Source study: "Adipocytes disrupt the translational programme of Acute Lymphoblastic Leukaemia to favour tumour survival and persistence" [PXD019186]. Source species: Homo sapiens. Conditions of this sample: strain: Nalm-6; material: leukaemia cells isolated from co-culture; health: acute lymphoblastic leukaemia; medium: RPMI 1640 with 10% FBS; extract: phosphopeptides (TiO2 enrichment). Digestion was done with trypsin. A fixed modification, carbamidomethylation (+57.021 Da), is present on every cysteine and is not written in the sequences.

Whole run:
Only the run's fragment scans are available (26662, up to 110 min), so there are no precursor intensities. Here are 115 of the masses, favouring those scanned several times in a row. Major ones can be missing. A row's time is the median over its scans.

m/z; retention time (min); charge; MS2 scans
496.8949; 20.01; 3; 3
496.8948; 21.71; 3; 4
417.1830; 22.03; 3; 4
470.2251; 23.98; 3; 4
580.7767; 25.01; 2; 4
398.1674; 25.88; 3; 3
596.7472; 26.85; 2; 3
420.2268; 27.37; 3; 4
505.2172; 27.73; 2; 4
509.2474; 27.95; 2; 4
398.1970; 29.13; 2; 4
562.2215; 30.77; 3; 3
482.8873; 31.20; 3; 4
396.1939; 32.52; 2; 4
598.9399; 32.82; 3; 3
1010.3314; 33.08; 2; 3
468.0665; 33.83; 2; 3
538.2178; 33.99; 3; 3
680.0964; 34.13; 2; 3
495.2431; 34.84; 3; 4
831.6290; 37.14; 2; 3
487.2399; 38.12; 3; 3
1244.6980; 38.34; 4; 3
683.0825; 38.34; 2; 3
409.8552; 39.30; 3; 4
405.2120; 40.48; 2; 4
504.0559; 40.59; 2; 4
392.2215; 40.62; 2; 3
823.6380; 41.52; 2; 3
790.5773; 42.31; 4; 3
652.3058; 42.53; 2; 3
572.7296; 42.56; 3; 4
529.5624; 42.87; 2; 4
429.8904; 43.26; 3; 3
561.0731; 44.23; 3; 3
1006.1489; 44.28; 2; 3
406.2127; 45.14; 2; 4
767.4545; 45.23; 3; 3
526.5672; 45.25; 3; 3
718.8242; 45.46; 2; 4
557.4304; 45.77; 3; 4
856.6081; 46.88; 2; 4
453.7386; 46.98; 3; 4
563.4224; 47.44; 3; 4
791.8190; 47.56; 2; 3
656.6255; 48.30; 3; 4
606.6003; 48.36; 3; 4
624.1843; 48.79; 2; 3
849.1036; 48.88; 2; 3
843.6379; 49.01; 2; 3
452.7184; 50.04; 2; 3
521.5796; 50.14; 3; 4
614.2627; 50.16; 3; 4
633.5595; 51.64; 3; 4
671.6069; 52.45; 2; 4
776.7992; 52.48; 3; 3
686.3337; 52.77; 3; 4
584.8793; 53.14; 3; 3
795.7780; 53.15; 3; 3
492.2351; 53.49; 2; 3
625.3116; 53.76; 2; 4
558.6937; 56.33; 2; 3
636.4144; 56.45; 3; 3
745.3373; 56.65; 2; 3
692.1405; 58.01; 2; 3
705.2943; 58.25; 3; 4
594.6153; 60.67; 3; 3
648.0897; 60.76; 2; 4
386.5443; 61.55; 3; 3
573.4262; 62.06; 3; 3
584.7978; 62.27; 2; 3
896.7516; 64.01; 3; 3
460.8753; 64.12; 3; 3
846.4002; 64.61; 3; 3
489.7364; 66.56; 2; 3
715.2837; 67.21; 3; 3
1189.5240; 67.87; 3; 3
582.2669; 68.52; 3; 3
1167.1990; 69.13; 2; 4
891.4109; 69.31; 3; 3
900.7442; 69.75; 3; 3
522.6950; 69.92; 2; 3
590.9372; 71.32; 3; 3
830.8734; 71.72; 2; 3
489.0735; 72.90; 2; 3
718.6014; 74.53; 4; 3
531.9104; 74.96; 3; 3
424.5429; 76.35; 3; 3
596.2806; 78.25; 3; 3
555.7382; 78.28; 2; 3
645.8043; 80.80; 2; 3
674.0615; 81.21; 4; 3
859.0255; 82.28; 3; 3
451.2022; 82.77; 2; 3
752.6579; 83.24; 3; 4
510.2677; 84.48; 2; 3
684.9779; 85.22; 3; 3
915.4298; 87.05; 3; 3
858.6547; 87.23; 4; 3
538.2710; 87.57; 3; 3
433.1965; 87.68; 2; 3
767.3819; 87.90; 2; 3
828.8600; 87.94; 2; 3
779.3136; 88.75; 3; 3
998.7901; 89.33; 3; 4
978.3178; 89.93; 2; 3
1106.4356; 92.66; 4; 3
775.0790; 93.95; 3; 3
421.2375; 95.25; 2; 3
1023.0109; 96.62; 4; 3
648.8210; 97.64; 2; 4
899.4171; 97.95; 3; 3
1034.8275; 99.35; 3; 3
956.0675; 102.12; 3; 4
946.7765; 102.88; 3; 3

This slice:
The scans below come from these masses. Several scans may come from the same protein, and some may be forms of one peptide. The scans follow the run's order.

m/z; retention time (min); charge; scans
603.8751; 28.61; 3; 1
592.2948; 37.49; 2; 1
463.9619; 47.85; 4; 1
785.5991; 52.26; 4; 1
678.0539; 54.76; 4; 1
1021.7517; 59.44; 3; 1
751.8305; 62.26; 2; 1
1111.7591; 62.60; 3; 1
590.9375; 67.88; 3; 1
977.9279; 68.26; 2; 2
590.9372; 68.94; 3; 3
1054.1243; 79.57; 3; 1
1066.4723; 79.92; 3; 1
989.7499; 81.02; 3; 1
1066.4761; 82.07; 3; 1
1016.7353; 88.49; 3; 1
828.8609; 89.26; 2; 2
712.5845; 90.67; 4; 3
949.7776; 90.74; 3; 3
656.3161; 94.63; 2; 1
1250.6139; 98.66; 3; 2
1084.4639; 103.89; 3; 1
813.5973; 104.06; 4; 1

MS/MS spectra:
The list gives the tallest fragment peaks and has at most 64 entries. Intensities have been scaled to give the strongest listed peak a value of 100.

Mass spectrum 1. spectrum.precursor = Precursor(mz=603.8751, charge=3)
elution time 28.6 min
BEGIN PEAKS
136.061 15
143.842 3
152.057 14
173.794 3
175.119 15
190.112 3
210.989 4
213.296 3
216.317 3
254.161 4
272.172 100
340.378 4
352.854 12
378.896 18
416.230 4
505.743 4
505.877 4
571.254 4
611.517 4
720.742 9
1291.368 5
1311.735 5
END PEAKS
Fragment matches:
- 175.119: y1 +R
- 272.172: y2 +P
- 254.161: y2-H2O
- 720.742: b12-H3PO4++
Candidates, best first:
#1 HS[Phospho]S[Phospho]PHQSEDEEDPR - 25%
#2 HSS[Phospho]PHQS[Phospho]EDEEDPR - 20%
#3 HS[Phospho]SPHQS[Phospho]EDEEDPR - 10%
The peaks do not settle the modification site.
Source protein: Glycogen [starch] synthase, muscle (GYS1, P13807), if the peptide is right

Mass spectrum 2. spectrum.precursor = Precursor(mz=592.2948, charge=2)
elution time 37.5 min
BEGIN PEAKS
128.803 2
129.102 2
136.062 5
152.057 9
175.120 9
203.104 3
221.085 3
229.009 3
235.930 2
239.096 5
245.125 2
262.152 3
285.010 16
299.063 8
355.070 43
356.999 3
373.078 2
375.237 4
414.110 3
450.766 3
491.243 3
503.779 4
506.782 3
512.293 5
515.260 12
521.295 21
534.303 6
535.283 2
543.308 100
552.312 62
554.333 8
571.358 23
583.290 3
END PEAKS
Fragment matches:
- 175.120: y1 +R
- 262.152: y2 +S
- 375.237: y3 +L
- 571.358: y5 +PV
- 203.104: b2 +TT
- 245.125: y2-NH3
- 554.333: y5-NH3
- 515.260: b5-H3PO4
- 543.308: prec-H3PO4++
- 583.290: prec-H2O++
Candidates, best first:
#1 TTSRS[Phospho]PVLSR - 85%
#2 TTS[Phospho]RSPVLSR - 10%
The peaks do not settle the modification site.
Source protein: Mitogen-activated protein kinase kinase kinase kinase 4 (MAP4K4, O95819)

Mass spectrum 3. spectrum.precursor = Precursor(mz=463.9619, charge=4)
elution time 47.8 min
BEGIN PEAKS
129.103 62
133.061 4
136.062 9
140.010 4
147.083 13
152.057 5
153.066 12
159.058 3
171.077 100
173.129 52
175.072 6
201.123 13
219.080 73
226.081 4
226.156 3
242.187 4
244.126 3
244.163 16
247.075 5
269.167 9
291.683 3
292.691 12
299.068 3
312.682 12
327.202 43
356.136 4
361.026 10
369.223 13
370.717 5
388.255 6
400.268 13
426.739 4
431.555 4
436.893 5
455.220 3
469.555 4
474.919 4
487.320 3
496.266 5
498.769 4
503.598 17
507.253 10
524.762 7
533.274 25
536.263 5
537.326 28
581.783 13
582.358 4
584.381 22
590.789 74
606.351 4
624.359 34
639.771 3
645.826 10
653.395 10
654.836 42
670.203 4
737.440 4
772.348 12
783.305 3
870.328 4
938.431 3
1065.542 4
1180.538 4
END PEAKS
Fragment matches:
- 244.163: y2 +PK
- 400.268: y3 +R
- 537.326: y4 +H
- 269.167: y4++
- 624.359: y5 +S
- 312.682: y5++
- 737.440: y6 +L
- 369.223: y6++
- 426.739: y7++ +D
- 498.769: y9++ +GS
- 639.771: y11++ +DS[Phospho]
- 469.555: y12+++ +K
- 507.253: y13+++ +L
- 536.263: y14+++ +S
- 247.075: b2 +DM
- 129.103: y1-H2O
- 226.156: y2-H2O
- 606.351: y5-H2O
- 1065.542: y10-H3PO4
- 533.274: y10-H3PO4++
- 590.789: y11-H3PO4++
- 654.836: y12-H3PO4++
- 219.080: a2
- 173.129: int SL-CO
- 201.123: int SL
- 242.187: int LK
Candidates, best first:
#1 DMSLKDS[Phospho]GSDLSHRPK - 90%
#2 DMSLKDSGS[Phospho]DLSHRPK - 5%
The peaks do not settle the modification site.
Source protein: Histone acetyltransferase KAT7 (KAT7, O95251)

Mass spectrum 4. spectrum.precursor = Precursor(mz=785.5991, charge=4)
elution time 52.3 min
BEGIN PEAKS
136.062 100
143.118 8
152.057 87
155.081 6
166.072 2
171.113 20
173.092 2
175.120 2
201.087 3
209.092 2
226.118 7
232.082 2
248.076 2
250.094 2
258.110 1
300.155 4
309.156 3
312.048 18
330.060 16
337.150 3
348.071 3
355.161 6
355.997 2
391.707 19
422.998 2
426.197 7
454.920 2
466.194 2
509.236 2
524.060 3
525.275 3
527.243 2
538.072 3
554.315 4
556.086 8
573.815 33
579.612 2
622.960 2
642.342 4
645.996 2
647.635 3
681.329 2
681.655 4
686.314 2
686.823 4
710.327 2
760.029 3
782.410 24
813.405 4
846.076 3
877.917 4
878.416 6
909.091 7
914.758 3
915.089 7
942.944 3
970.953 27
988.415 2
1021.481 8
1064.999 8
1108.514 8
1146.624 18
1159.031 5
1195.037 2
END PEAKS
Fragment matches:
- 175.120: y1 +R
- 554.315: y4 +HNK
- 782.410: y6 +PM
- 391.707: y6++
- 1146.624: y10
- 573.815: y10++
- 642.342: y11++ +H
- 171.113: b2 +VA
- 300.155: b3 +E
- 525.275: b6 +PGA
- 813.405: y15-H3PO4++
- 877.917: y16-H3PO4++
- 970.953: y18-H3PO4++
- 1021.481: y19-H3PO4++
- 1064.999: y20-H3PO4++
- 1108.514: y21-H3PO4++
- 1159.031: y22-H3PO4++
- 143.118: a2
- 226.118: int PGA
- 258.110: int GAE
- 355.161: int AEPG
- 426.197: int PGAEA
- 527.243: int PGAEAT
- 878.416: y16-H3PO4++ M+1
Candidates, best first:
#1 VAEPGAEATSSTGEES[Phospho]GSEHPPAVPMHNKR - 60%
#2 VAEPGAEATSSTGEESGS[Phospho]EHPPAVPMHNKR - 40%
The peaks do not settle the modification site.
Source protein: Ribosomal RNA processing protein 1 homolog B (RRP1B, Q14684)

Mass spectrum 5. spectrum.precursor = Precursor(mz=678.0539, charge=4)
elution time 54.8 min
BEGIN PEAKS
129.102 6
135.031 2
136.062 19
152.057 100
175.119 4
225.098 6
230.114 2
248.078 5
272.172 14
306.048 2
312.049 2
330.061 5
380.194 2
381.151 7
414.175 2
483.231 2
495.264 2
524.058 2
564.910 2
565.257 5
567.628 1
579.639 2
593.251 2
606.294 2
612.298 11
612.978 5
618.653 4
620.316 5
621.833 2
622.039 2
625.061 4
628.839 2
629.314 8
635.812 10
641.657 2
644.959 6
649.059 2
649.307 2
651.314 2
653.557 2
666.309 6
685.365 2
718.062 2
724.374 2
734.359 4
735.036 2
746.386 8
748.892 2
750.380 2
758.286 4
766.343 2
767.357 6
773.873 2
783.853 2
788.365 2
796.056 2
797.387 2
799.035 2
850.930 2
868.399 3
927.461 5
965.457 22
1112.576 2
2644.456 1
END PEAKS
Fragment matches:
- 175.119: y1 +R
- 565.257: y5
- 666.309: y6 +T
- 767.357: y7 +T
- 868.399: y8 +T
- 965.457: y9 +P
- 483.231: y9++
- 927.461: y18++
- 618.653: y18+++
- 225.098: b2 +HS
- 381.151: b4-H3PO4
- 758.286: b7-H3PO4
- 653.557: prec-H3PO4++++
Candidates, best first:
#1 HSSS[Phospho]PLS[Phospho]PGGPTHLTKPTTTSSSER - 65%
#2 HSS[Phospho]SPLS[Phospho]PGGPTHLTKPTTTSSSER - 15%
The peaks do not settle the modification site.
Source protein: Nuclear receptor corepressor 2 (NCOR2, Q9Y618), if the peptide is right

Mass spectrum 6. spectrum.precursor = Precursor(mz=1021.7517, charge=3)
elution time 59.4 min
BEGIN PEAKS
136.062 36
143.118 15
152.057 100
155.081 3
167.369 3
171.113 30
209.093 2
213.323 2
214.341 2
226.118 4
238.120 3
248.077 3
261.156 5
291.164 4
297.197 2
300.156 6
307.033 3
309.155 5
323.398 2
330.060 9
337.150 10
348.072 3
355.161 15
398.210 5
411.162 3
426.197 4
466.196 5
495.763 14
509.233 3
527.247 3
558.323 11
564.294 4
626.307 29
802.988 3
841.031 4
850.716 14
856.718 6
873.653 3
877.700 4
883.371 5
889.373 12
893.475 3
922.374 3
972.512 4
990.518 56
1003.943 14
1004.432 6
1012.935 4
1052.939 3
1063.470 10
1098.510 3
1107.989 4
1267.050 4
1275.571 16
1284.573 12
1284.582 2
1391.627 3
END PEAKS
Fragment matches:
- 261.156: y2 +NK
- 398.210: y3 +H
- 626.307: y5 +PM
- 893.475: y8 +PAV
- 990.518: y9 +P
- 495.763: y9++
- 564.294: y10++ +H
- 171.113: b2 +VA
- 300.156: b3 +E
- 143.118: a2
- 226.118: int PGA
- 355.161: int AEPG
- 426.197: int PGAEA
- 527.247: int PGAEAT
Candidates, best first:
#1 VAEPGAEATSSTGEES[Phospho]GS[Phospho]EHPPAVPMHNK - 15%
#2 VAEPGAEATSS[Phospho]TGEESGS[Phospho]EHPPAVPMHNK - 10%
#3 VAEPGAEATS[Phospho]STGEESGS[Phospho]EHPPAVPMHNK - 10%
#4 VAEPGAEATSS[Phospho]TGEES[Phospho]GSEHPPAVPMHNK - 5%
The peaks do not settle the modification site.
Source protein: Ribosomal RNA processing protein 1 homolog B (RRP1B, Q14684), if the peptide is right

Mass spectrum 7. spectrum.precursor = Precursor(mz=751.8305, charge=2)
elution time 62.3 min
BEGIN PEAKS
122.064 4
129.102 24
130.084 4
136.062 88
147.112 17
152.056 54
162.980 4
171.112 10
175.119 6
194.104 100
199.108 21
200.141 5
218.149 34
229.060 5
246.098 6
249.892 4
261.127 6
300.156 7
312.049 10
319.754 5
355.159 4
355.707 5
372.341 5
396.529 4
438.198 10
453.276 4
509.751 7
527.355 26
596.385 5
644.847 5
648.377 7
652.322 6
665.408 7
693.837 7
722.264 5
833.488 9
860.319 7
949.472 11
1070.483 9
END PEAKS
Fragment matches:
- 147.112: y1 +K
- 218.149: y2 +A
- 527.355: y5 +PLV
- 949.472: y9
- 199.108: b2 +TP
- 300.156: b3 +T
- 129.102: y1-H2O
- 130.084: y1-NH3
- 200.141: y2-H2O
- 509.751: y10-H3PO4++
- 652.322: y13-H3PO4++
- 171.112: a2
Candidates, best first:
#1 TPTSS[Phospho]PASS[Phospho]PLVAK - 85%
#2 TPTSS[Phospho]PAS[Phospho]SPLVAK - 10%
The peaks do not settle the modification site.
Source protein: Ribosomal RNA processing protein 1 homolog B (RRP1B, Q14684)

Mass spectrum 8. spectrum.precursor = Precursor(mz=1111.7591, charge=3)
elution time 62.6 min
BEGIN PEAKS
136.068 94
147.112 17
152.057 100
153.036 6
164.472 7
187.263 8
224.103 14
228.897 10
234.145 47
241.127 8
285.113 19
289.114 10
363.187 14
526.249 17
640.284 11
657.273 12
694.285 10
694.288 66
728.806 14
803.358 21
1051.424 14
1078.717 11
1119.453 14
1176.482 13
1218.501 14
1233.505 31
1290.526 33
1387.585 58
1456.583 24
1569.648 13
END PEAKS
Fragment matches:
- 147.112: y1 +K
- 234.145: y2 +S
- 363.187: y3 +E
- 526.249: y4 +Y
- 803.358: y6 +YN
- 1119.453: y10
- 1176.482: y11 +G
- 1233.505: y12 +G
- 1290.526: y13 +G
- 1387.585: y14 +P
- 694.288: y14++
- 657.273: b6
- 1051.424: b10
- 1456.583: y15-H3PO4
- 728.806: y15-H3PO4++
- 289.114: int SNS
Candidates, best first:
#1 GYNHGQGSYSYSNSYNS[Phospho]PGGGGGSDYNYESK - 50%
#2 GYNHGQGSYSYS[Phospho]NSYNSPGGGGGSDYNYESK - 15%
#3 GYNHGQGSYSYSNS[Phospho]YNSPGGGGGSDYNYESK - 15%
The peaks do not settle the modification site.
Source protein: Interleukin enhancer-binding factor 3 (ILF3, Q12906), if the peptide is right

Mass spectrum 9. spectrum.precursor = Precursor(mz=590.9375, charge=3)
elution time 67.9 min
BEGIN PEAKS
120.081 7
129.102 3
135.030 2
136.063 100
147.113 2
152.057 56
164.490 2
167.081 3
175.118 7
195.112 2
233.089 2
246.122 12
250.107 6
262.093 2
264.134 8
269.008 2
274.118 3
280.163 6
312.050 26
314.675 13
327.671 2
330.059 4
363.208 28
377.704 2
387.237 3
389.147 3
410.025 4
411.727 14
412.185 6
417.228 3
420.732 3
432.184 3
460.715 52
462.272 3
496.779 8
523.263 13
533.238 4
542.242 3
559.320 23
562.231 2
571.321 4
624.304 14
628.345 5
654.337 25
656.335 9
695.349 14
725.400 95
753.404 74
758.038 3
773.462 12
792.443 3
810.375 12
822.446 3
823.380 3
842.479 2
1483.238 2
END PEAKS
Fragment matches:
- 175.118: y1 +R
- 462.272: y4 +SLS
- 559.320: y5 +P
- 280.163: y5++
- 823.380: y7 +PS[Phospho]
- 412.185: y7++
- 460.715: y8++ +P
- 417.228: b3 +YPR
- 628.345: y6-H3PO4
- 314.675: y6-H3PO4++
- 725.400: y7-H3PO4
- 363.208: y7-H3PO4++
- 822.446: y8-H3PO4
- 411.727: y8-H3PO4++
- 654.337: b6-H3PO4
- 327.671: b6-H3PO4++
- 753.404: b7-H3PO4
- 195.112: int PP
- 562.231: int PS[Phospho]PSL
Candidates, best first:
#1 YPRPAS[Phospho]VPPS[Phospho]PSLSR - 99%
Source protein: Glycogen [starch] synthase, muscle (GYS1, P13807)

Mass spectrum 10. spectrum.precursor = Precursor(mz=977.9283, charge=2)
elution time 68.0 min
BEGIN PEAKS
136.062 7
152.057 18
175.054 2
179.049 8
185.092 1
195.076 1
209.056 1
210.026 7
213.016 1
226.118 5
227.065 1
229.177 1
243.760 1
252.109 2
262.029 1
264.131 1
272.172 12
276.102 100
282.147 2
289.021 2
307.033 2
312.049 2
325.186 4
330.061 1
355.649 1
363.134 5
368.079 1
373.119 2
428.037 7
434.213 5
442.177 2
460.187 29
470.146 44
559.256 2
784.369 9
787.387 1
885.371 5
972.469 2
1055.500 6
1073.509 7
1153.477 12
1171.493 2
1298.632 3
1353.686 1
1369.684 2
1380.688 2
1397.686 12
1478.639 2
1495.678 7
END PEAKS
Fragment matches:
- 179.049: y1 +C
- 276.102: y2 +P
- 363.134: y3 +S
- 460.187: y4 +P
- 559.256: y5 +V
- 784.369: y7 +PQ
- 252.109: b2 +NH
- 885.371: b7
- 1171.493: b11
- 1495.678: b14 +PQV
- 442.177: y4-H2O
- 434.213: b4-H3PO4
- 787.387: b7-H3PO4
- 972.469: b10-H3PO4
- 1073.509: b11-H3PO4
- 1153.477: b11-H2O
- 1298.632: b13-H3PO4
- 1397.686: b14-H3PO4
- 1478.639: b14-NH3
- 185.092: int PS
- 226.118: int PQ
- 282.147: int PSP
- 325.186: int PQV
Candidates, best first:
#1 NHLS[Phospho]PQQGGATPQVPSPC - 99%
Source protein: Sentrin-specific protease 3 (SENP3, Q9H4L4)

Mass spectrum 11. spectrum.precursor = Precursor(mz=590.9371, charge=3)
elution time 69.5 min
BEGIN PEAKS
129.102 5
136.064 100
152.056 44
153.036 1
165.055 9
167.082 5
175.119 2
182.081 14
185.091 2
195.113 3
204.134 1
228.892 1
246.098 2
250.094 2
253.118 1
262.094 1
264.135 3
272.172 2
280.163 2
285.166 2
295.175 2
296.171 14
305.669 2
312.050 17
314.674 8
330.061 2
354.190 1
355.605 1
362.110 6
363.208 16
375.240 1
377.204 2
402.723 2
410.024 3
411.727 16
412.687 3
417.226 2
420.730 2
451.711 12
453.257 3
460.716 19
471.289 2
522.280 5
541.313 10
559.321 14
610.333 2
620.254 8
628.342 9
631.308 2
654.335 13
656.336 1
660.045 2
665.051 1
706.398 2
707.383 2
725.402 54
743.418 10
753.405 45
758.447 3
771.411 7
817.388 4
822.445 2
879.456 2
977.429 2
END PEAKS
The same precursor as scan 9, but 2 min later. The peaks in common include that scan's b3, y1, y5, y5++ and y8++.
Fragment matches:
- 175.119: y1 +R
- 375.240: y3 +LS
- 559.321: y5 +PS
- 280.163: y5++
- 460.716: y8++ +PPS[Phospho]
- 417.226: b3 +YPR
- 541.313: y5-H2O
- 628.342: y6-H3PO4
- 314.674: y6-H3PO4++
- 725.402: y7-H3PO4
- 822.445: y8-H3PO4
- 411.727: y8-H3PO4++
- 451.711: y8-H2O++
- 620.254: y11-H2O++
- 654.335: b6-H3PO4
- 753.405: b7-H3PO4
- 377.204: b7-H3PO4++
- 167.082: int PS-H2O
- 185.091: int PS
- 195.113: int PP
- 362.110: int PPS[Phospho]
Candidates, best first:
#1 YPRPAS[Phospho]VPPS[Phospho]PSLSR - 95%
Source protein: Glycogen [starch] synthase, muscle (GYS1, P13807)

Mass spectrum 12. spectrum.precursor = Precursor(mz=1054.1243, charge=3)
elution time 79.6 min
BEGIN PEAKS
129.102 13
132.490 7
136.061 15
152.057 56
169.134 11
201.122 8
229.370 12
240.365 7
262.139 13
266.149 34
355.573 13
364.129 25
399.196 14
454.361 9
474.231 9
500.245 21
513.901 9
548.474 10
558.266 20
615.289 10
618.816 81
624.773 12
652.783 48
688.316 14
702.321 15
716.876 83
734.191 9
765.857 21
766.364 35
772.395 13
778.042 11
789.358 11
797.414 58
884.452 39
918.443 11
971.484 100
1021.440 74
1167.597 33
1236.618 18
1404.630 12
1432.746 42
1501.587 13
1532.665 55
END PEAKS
Fragment matches:
- 262.139: y2 +DK
- 399.196: y3 +H
- 500.245: y4 +T
- 797.414: y7 +PSL
- 884.452: y8 +S
- 971.484: y9 +S
- 1167.597: y11 +PV
- 765.857: y14++ +PVS[Phospho]
- 201.122: b2 +SL
- 558.266: b5 +GYH
- 615.289: b6 +G
- 702.321: b7 +S
- 789.358: b8 +S
- 1501.587: b14
- 129.102: y1-H2O
- 1236.618: y12-H3PO4
- 618.816: y12-H3PO4++
- 1432.746: y14-H3PO4
- 716.876: y14-H3PO4++
- 1021.440: b10-H3PO4
- 652.783: b13-H3PO4++
- 1532.665: b15-H3PO4
- 766.364: y14++ M+1
Candidates, best first:
#1 SLGYHGSSYS[Phospho]PEGVEPVS[Phospho]PVSSPSLTHDK - 90%
#2 SLGYHGSS[Phospho]YSPEGVEPVS[Phospho]PVSSPSLTHDK - 10%
The peaks do not settle the modification site.
Source protein: Nuclear receptor corepressor 2 (NCOR2, Q9Y618)

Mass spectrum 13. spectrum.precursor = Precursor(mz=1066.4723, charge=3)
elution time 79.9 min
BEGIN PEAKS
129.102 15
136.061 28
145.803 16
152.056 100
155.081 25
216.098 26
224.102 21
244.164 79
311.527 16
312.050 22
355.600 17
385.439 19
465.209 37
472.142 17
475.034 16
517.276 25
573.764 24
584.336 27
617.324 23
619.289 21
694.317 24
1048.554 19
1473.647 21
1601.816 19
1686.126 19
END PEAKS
Fragment matches: none made
Candidates, best first: unknown

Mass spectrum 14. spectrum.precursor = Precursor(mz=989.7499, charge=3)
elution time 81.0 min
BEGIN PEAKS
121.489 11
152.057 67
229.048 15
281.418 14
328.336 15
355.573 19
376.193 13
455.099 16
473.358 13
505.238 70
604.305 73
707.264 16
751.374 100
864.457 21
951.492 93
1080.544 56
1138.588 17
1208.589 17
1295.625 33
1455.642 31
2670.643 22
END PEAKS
Fragment matches:
- 376.193: y3 +NSR
- 505.238: y4 +E
- 604.305: y5 +V
- 751.374: y6 +F
- 864.457: y7 +L
- 951.492: y8 +S
- 1208.589: y10 +QE
- 1295.625: y11 +S
- 1455.642: y12 +C
- 707.264: b12++
Candidates, best first:
#1 DNSS[Phospho]IDKEDNQSVCSQESLFVENSR - 45%
#2 DNS[Phospho]SIDKEDNQSVCSQESLFVENSR - 40%
#3 DNSSIDKEDNQS[Phospho]VCSQESLFVENSR - 5%
The peaks do not settle the modification site.
Source protein: Isoform 3 of cAMP-regulated phosphoprotein 21 (ARPP21, Q9UBL0-3)

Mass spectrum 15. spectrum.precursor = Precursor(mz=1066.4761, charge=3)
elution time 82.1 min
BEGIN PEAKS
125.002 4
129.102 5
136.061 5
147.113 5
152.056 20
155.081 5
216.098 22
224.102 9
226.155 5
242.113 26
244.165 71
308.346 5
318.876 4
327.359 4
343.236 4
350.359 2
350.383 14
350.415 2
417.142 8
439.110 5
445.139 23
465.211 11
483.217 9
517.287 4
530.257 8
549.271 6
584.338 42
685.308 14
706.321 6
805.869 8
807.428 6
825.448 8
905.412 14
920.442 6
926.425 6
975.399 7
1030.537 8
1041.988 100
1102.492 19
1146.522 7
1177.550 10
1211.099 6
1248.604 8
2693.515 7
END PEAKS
Fragment matches:
- 147.113: y1 +K
- 244.165: y2 +P
- 343.236: y3 +V
- 584.338: y6 +PGS
- 905.412: y9 +PGS[Phospho]
- 1146.522: y12 +PGS
- 975.399: y21++
- 216.098: b2 +TN
- 920.442: b9
- 1248.604: b12 +TNL
- 129.102: y1-H2O
- 226.155: y2-H2O
- 807.428: y9-H3PO4
- 685.308: y15-H3PO4++
- 805.869: y18-H3PO4++
- 926.425: y21-H3PO4++
- 224.102: int PGS-H2O
- 242.113: int PGS
- 483.217: int PGSPGS
Candidates, best first:
#1 TNLTSQSSTTNLPGSPGSPGS[Phospho]PGSPGS[Phospho]PGSVPK - 70%
#2 TNLTSQSSTTNLPGSPGSPGS[Phospho]PGS[Phospho]PGSPGSVPK - 10%
#3 TNLTSQSSTTNLPGSPGS[Phospho]PGSPGSPGS[Phospho]PGSVPK - 5%
The peaks do not settle the modification site.
Source protein: Serine/threonine-protein phosphatase 4 regulatory subunit 3A (PPP4R3A, Q6IN85)

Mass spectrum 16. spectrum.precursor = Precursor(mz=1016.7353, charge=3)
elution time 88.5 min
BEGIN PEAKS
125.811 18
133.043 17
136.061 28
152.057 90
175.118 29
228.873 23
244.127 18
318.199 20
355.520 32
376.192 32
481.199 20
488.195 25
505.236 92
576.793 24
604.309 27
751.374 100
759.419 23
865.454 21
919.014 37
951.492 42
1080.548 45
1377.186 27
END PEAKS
Fragment matches:
- 175.118: y1 +R
- 376.192: y3 +NS
- 505.236: y4 +E
- 604.309: y5 +V
- 751.374: y6 +F
- 951.492: y8 +SL
- 1080.548: y9 +E
- 133.043: C(cam) immonium
Candidates, best first:
#1 DNSS[Phospho]IDKEDNQS[Phospho]VCSQESLFVENSR as its M+1 isotope - 20%
#2 DNS[Phospho]SIDKEDNQS[Phospho]VCSQESLFVENSR as its M+1 isotope - 15%
#3 DNSS[Phospho]IDKEDNQSVCS[Phospho]QESLFVENSR as its M+1 isotope - 15%
#4 DNS[Phospho]SIDKEDNQSVCS[Phospho]QESLFVENSR as its M+1 isotope - 15%
The peaks do not settle the modification site.
Source protein: Isoform 3 of cAMP-regulated phosphoprotein 21 (ARPP21, Q9UBL0-3), if the peptide is right

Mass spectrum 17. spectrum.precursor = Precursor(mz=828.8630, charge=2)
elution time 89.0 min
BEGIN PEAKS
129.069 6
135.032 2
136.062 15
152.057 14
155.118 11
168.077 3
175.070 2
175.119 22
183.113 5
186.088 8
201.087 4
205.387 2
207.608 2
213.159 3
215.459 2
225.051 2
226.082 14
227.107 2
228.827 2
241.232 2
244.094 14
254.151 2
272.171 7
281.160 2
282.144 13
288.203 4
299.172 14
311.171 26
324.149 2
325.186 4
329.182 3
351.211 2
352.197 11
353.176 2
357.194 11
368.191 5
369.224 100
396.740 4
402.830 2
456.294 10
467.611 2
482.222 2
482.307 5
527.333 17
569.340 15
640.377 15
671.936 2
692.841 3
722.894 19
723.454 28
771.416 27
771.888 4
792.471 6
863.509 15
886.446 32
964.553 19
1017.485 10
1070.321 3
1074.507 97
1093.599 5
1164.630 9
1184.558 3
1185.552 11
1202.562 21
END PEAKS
Fragment matches:
- 175.119: y1 +R
- 272.171: y2 +P
- 369.224: y3 +P
- 482.307: y4 +L
- 569.340: y5 +S
- 640.377: y6 +A
- 771.416: y7 +M
- 886.446: y8 +D
- 1017.485: y9 +M
- 1074.507: y10 +G
- 1202.562: y11 +Q
- 175.070: b2 +SS
- 351.211: y3-H2O
- 352.197: y3-NH3
- 1184.558: y11-H2O
- 692.841: y13-H3PO4++
- 244.094: b3-H3PO4
- 186.088: int QG
- 299.172: int LQG
Candidates, best first:
#1 SSS[Phospho]LQGMDMASLPPR - 95%
Source protein: pre-mRNA 3' end processing protein WDR33 (WDR33, Q9C0J8)

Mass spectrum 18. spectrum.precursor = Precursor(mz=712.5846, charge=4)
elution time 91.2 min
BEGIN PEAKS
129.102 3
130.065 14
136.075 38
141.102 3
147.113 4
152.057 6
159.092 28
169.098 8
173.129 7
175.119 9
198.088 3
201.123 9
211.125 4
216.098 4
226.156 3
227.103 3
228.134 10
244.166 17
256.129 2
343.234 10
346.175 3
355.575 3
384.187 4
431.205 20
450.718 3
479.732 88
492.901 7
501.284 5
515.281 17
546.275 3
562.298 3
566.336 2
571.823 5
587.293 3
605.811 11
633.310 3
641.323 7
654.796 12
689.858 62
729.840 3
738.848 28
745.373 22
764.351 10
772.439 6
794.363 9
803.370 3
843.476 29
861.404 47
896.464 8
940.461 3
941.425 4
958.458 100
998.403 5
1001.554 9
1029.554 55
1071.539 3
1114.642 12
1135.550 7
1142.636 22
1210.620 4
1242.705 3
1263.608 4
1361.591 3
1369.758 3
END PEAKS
Fragment matches:
- 175.119: y1 +R
- 546.275: y4 +SFH
- 633.310: y5 +S
- 764.351: y6 +M
- 861.404: y7 +P
- 431.205: y7++
- 958.458: y8 +P
- 479.732: y8++
- 1071.539: y9 +L
- 201.123: b2 +LS
- 941.425: y8-NH3
- 346.175: b3-H2O
- 1263.608: b12-H3PO4
- 173.129: a2
- 198.088: int NT-H2O
- 216.098: int NT
- 228.134: int IN
- 136.075: Y immonium
Candidates, best first:
#1 LSYPPHSVS[Phospho]PTDINTSLPPMSSFHR - 70%
#2 LSYPPHS[Phospho]VSPTDINTSLPPMSSFHR - 10%
The peaks do not settle the modification site.
Source protein: Transcription factor 12 (TCF12, Q99081), if the peptide is right

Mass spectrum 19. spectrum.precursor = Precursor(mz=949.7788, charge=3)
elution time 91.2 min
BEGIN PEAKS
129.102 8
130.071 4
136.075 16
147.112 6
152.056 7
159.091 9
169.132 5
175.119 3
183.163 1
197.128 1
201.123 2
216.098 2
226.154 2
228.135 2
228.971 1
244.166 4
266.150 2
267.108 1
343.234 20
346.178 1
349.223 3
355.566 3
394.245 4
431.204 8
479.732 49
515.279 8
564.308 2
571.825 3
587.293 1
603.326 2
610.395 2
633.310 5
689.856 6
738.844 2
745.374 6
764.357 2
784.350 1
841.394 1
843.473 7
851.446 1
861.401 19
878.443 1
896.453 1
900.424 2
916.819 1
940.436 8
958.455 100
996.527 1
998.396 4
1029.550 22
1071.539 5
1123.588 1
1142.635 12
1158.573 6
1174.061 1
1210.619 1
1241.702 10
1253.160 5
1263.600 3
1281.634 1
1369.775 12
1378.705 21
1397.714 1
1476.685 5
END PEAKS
Fragment matches:
- 175.119: y1 +R
- 633.310: y5
- 764.357: y6 +M
- 861.401: y7 +P
- 431.204: y7++
- 958.455: y8 +P
- 479.732: y8++
- 1071.539: y9 +L
- 1158.573: y10 +S
- 201.123: b2 +LS
- 940.436: y8-H2O
- 346.178: b3-H2O
- 1263.600: b12-H3PO4
- 896.453: b17-H3PO4++
- 216.098: int NT
- 228.135: int IN
- 136.075: Y immonium
Candidates, best first:
#1 LSYPPHSVS[Phospho]PTDINTSLPPMSSFHR - 50%
#2 LSYPPHSVSPT[Phospho]DINTSLPPMSSFHR - 15%
#3 LSYPPHS[Phospho]VSPTDINTSLPPMSSFHR - 15%
#4 LSYPPHSVSPTDINT[Phospho]SLPPMSSFHR - 5%
The peaks do not settle the modification site.
Source protein: Transcription factor 12 (TCF12, Q99081)

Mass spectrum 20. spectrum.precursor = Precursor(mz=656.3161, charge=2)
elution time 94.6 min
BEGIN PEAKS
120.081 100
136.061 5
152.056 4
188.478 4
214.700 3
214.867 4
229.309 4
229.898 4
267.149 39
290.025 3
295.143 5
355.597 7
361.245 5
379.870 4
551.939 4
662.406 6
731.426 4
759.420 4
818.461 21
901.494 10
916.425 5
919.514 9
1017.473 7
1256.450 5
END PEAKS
Fragment matches:
- 361.245: y3 +TLK
- 662.406: y6 +TSL
- 916.425: y8 +SS[Phospho]
- 1017.473: y9 +T
- 295.143: b2 +FF
- 731.426: y7-H3PO4
- 818.461: y8-H3PO4
- 919.514: y9-H3PO4
- 267.149: a2
- 120.081: F immonium
Candidates, best first:
#1 FFTSS[Phospho]TSLTLK - 80%
#2 FFTS[Phospho]STSLTLK - 10%
The peaks do not settle the modification site.
Source protein: Nuclear pore complex protein Nup88 (NUP88, Q99567)

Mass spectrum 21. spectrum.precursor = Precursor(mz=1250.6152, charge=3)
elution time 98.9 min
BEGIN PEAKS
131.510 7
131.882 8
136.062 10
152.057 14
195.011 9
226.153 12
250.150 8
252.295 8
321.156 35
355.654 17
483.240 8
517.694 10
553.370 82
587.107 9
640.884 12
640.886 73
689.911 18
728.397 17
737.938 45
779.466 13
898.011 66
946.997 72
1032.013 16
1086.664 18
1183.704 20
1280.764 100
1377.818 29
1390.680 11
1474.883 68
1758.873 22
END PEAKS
Fragment matches:
- 553.370: y5
- 779.466: y7 +PE
- 1086.664: y10 +PPL
- 1183.704: y11 +P
- 1280.764: y12 +P
- 640.884: y12++
- 1377.818: y13 +P
- 1474.883: y14 +P
- 737.938: y14++
- 946.997: y18++
- 226.153: b2 +KP
- 898.011: y18-H3PO4++
Candidates, best first:
#1 KPSKYPLCSADAAVS[Phospho]TTPPGS[Phospho]PPPPPPLPEPPVLK - 25%
#2 KPS[Phospho]KYPLCSADAAVSTTPPGS[Phospho]PPPPPPLPEPPVLK - 15%
#3 KPSKYPLCS[Phospho]ADAAVSTTPPGS[Phospho]PPPPPPLPEPPVLK - 15%
#4 KPSKYPLCSADAAVSTT[Phospho]PPGS[Phospho]PPPPPPLPEPPVLK - 15%
The peaks do not settle the modification site.
Source protein: Death-inducer obliterator 1 (DIDO1, Q9BTC0), if the peptide is right

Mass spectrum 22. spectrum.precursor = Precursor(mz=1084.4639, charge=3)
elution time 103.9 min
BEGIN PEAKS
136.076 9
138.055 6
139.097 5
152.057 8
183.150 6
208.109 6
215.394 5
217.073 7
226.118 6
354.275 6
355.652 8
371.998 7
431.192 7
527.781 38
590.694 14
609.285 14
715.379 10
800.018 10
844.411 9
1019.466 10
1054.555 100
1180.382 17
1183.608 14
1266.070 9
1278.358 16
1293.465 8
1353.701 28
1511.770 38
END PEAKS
Fragment matches:
- 715.379: y6
- 844.411: y7 +E
- 1054.555: y9 +PL
- 527.781: y9++
- 1353.701: y12 +GLE
- 1511.770: y14 +GT
- 1278.358: b10
- 1180.382: b10-H3PO4
- 590.694: b10-H3PO4++
- 1293.465: b11-H3PO4
- 136.076: Y immonium
Candidates, best first:
#1 [Acetyl]-AARDS[Phospho]DS[Phospho]EEDLVSYGTGLEPLEEGERPK - 90%
Source protein: G patch domain-containing protein 1 (GPATCH1, Q9BRR8)

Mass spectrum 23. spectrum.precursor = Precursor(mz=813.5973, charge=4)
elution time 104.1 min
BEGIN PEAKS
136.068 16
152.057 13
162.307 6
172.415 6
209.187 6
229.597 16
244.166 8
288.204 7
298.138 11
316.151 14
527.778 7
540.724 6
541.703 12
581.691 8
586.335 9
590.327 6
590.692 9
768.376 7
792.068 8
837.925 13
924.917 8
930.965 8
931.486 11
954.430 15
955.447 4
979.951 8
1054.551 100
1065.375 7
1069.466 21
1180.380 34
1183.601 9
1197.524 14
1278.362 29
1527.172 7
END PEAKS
Same neutral mass as scan 22, at another charge and at about the same time. Shared peaks include that scan's b10, y9 and y9++.
Fragment matches:
- 244.166: y2 +PK
- 586.335: y5 +GER
- 1054.551: y9
- 527.778: y9++
- 1183.601: y10 +E
- 837.925: y15++
- 930.965: y17++ +VS
- 1278.362: b10
- 1180.380: b10-H3PO4
- 590.692: b10-H3PO4++
Candidates, best first:
#1 [Acetyl]-AARDS[Phospho]DS[Phospho]EEDLVSYGTGLEPLEEGERPK - 90%
Source protein: G patch domain-containing protein 1 (GPATCH1, Q9BRR8)
Likely co-fragmented peptide: DSLLQDGEFSMDLR, 2+, precursor 813.38. Ions: y2 288.204, b3 316.151, y6 768.376, y9 1069.466, y10 1197.524

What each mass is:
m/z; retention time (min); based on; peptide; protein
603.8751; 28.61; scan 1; HS[Phospho]S[Phospho]PHQSEDEEDPR (only a guess); GYS1, if the peptide is right
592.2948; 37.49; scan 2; TTSRS[Phospho]PVLSR (site uncertain); MAP4K4
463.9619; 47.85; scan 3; DMSLKDS[Phospho]GSDLSHRPK (site uncertain); KAT7
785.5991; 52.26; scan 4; VAEPGAEATSSTGEES[Phospho]GSEHPPAVPMHNKR (site uncertain); RRP1B
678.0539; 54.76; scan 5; HSSS[Phospho]PLS[Phospho]PGGPTHLTKPTTTSSSER (uncertain); NCOR2, if the peptide is right
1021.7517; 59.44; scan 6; VAEPGAEATSSTGEES[Phospho]GS[Phospho]EHPPAVPMHNK (only a guess); RRP1B, if the peptide is right
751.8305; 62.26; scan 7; TPTSS[Phospho]PASS[Phospho]PLVAK (site uncertain); RRP1B
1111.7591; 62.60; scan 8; GYNHGQGSYSYSNSYNS[Phospho]PGGGGGSDYNYESK (uncertain); ILF3, if the peptide is right
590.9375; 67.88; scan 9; YPRPAS[Phospho]VPPS[Phospho]PSLSR; GYS1
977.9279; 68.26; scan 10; NHLS[Phospho]PQQGGATPQVPSPC; SENP3
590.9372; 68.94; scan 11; YPRPAS[Phospho]VPPS[Phospho]PSLSR; GYS1
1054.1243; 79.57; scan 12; SLGYHGSSYS[Phospho]PEGVEPVS[Phospho]PVSSPSLTHDK (site uncertain); NCOR2
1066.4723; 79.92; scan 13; unknown; -
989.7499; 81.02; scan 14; DNSS[Phospho]IDKEDNQSVCSQESLFVENSR (site uncertain); ARPP21
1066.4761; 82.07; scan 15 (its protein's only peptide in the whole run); TNLTSQSSTTNLPGSPGSPGS[Phospho]PGSPGS[Phospho]PGSVPK (site uncertain); PPP4R3A (rests on one peptide)
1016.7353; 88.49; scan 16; DNSS[Phospho]IDKEDNQS[Phospho]VCSQESLFVENSR as its M+1 isotope (only a guess); ARPP21, if the peptide is right
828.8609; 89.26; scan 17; SSS[Phospho]LQGMDMASLPPR; WDR33
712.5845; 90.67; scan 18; LSYPPHSVS[Phospho]PTDINTSLPPMSSFHR (uncertain); TCF12, if the peptide is right
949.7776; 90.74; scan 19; LSYPPHSVS[Phospho]PTDINTSLPPMSSFHR (site uncertain); TCF12
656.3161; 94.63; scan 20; FFTSS[Phospho]TSLTLK (site uncertain); NUP88
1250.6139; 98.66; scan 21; KPSKYPLCSADAAVS[Phospho]TTPPGS[Phospho]PPPPPPLPEPPVLK (only a guess); DIDO1, if the peptide is right
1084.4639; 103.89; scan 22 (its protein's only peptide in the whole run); [Acetyl]-AARDS[Phospho]DS[Phospho]EEDLVSYGTGLEPLEEGERPK; GPATCH1 (rests on one peptide)
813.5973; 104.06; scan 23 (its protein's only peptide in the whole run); [Acetyl]-AARDS[Phospho]DS[Phospho]EEDLVSYGTGLEPLEEGERPK; GPATCH1 (rests on one peptide)

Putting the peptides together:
- Scans 4 and 7: 2 peptides of Ribosomal RNA processing protein 1 homolog B (RRP1B, Q14684). These scans cover residues 443-472 and 728-741 of its 758 residues. Scan 6 may belong here too.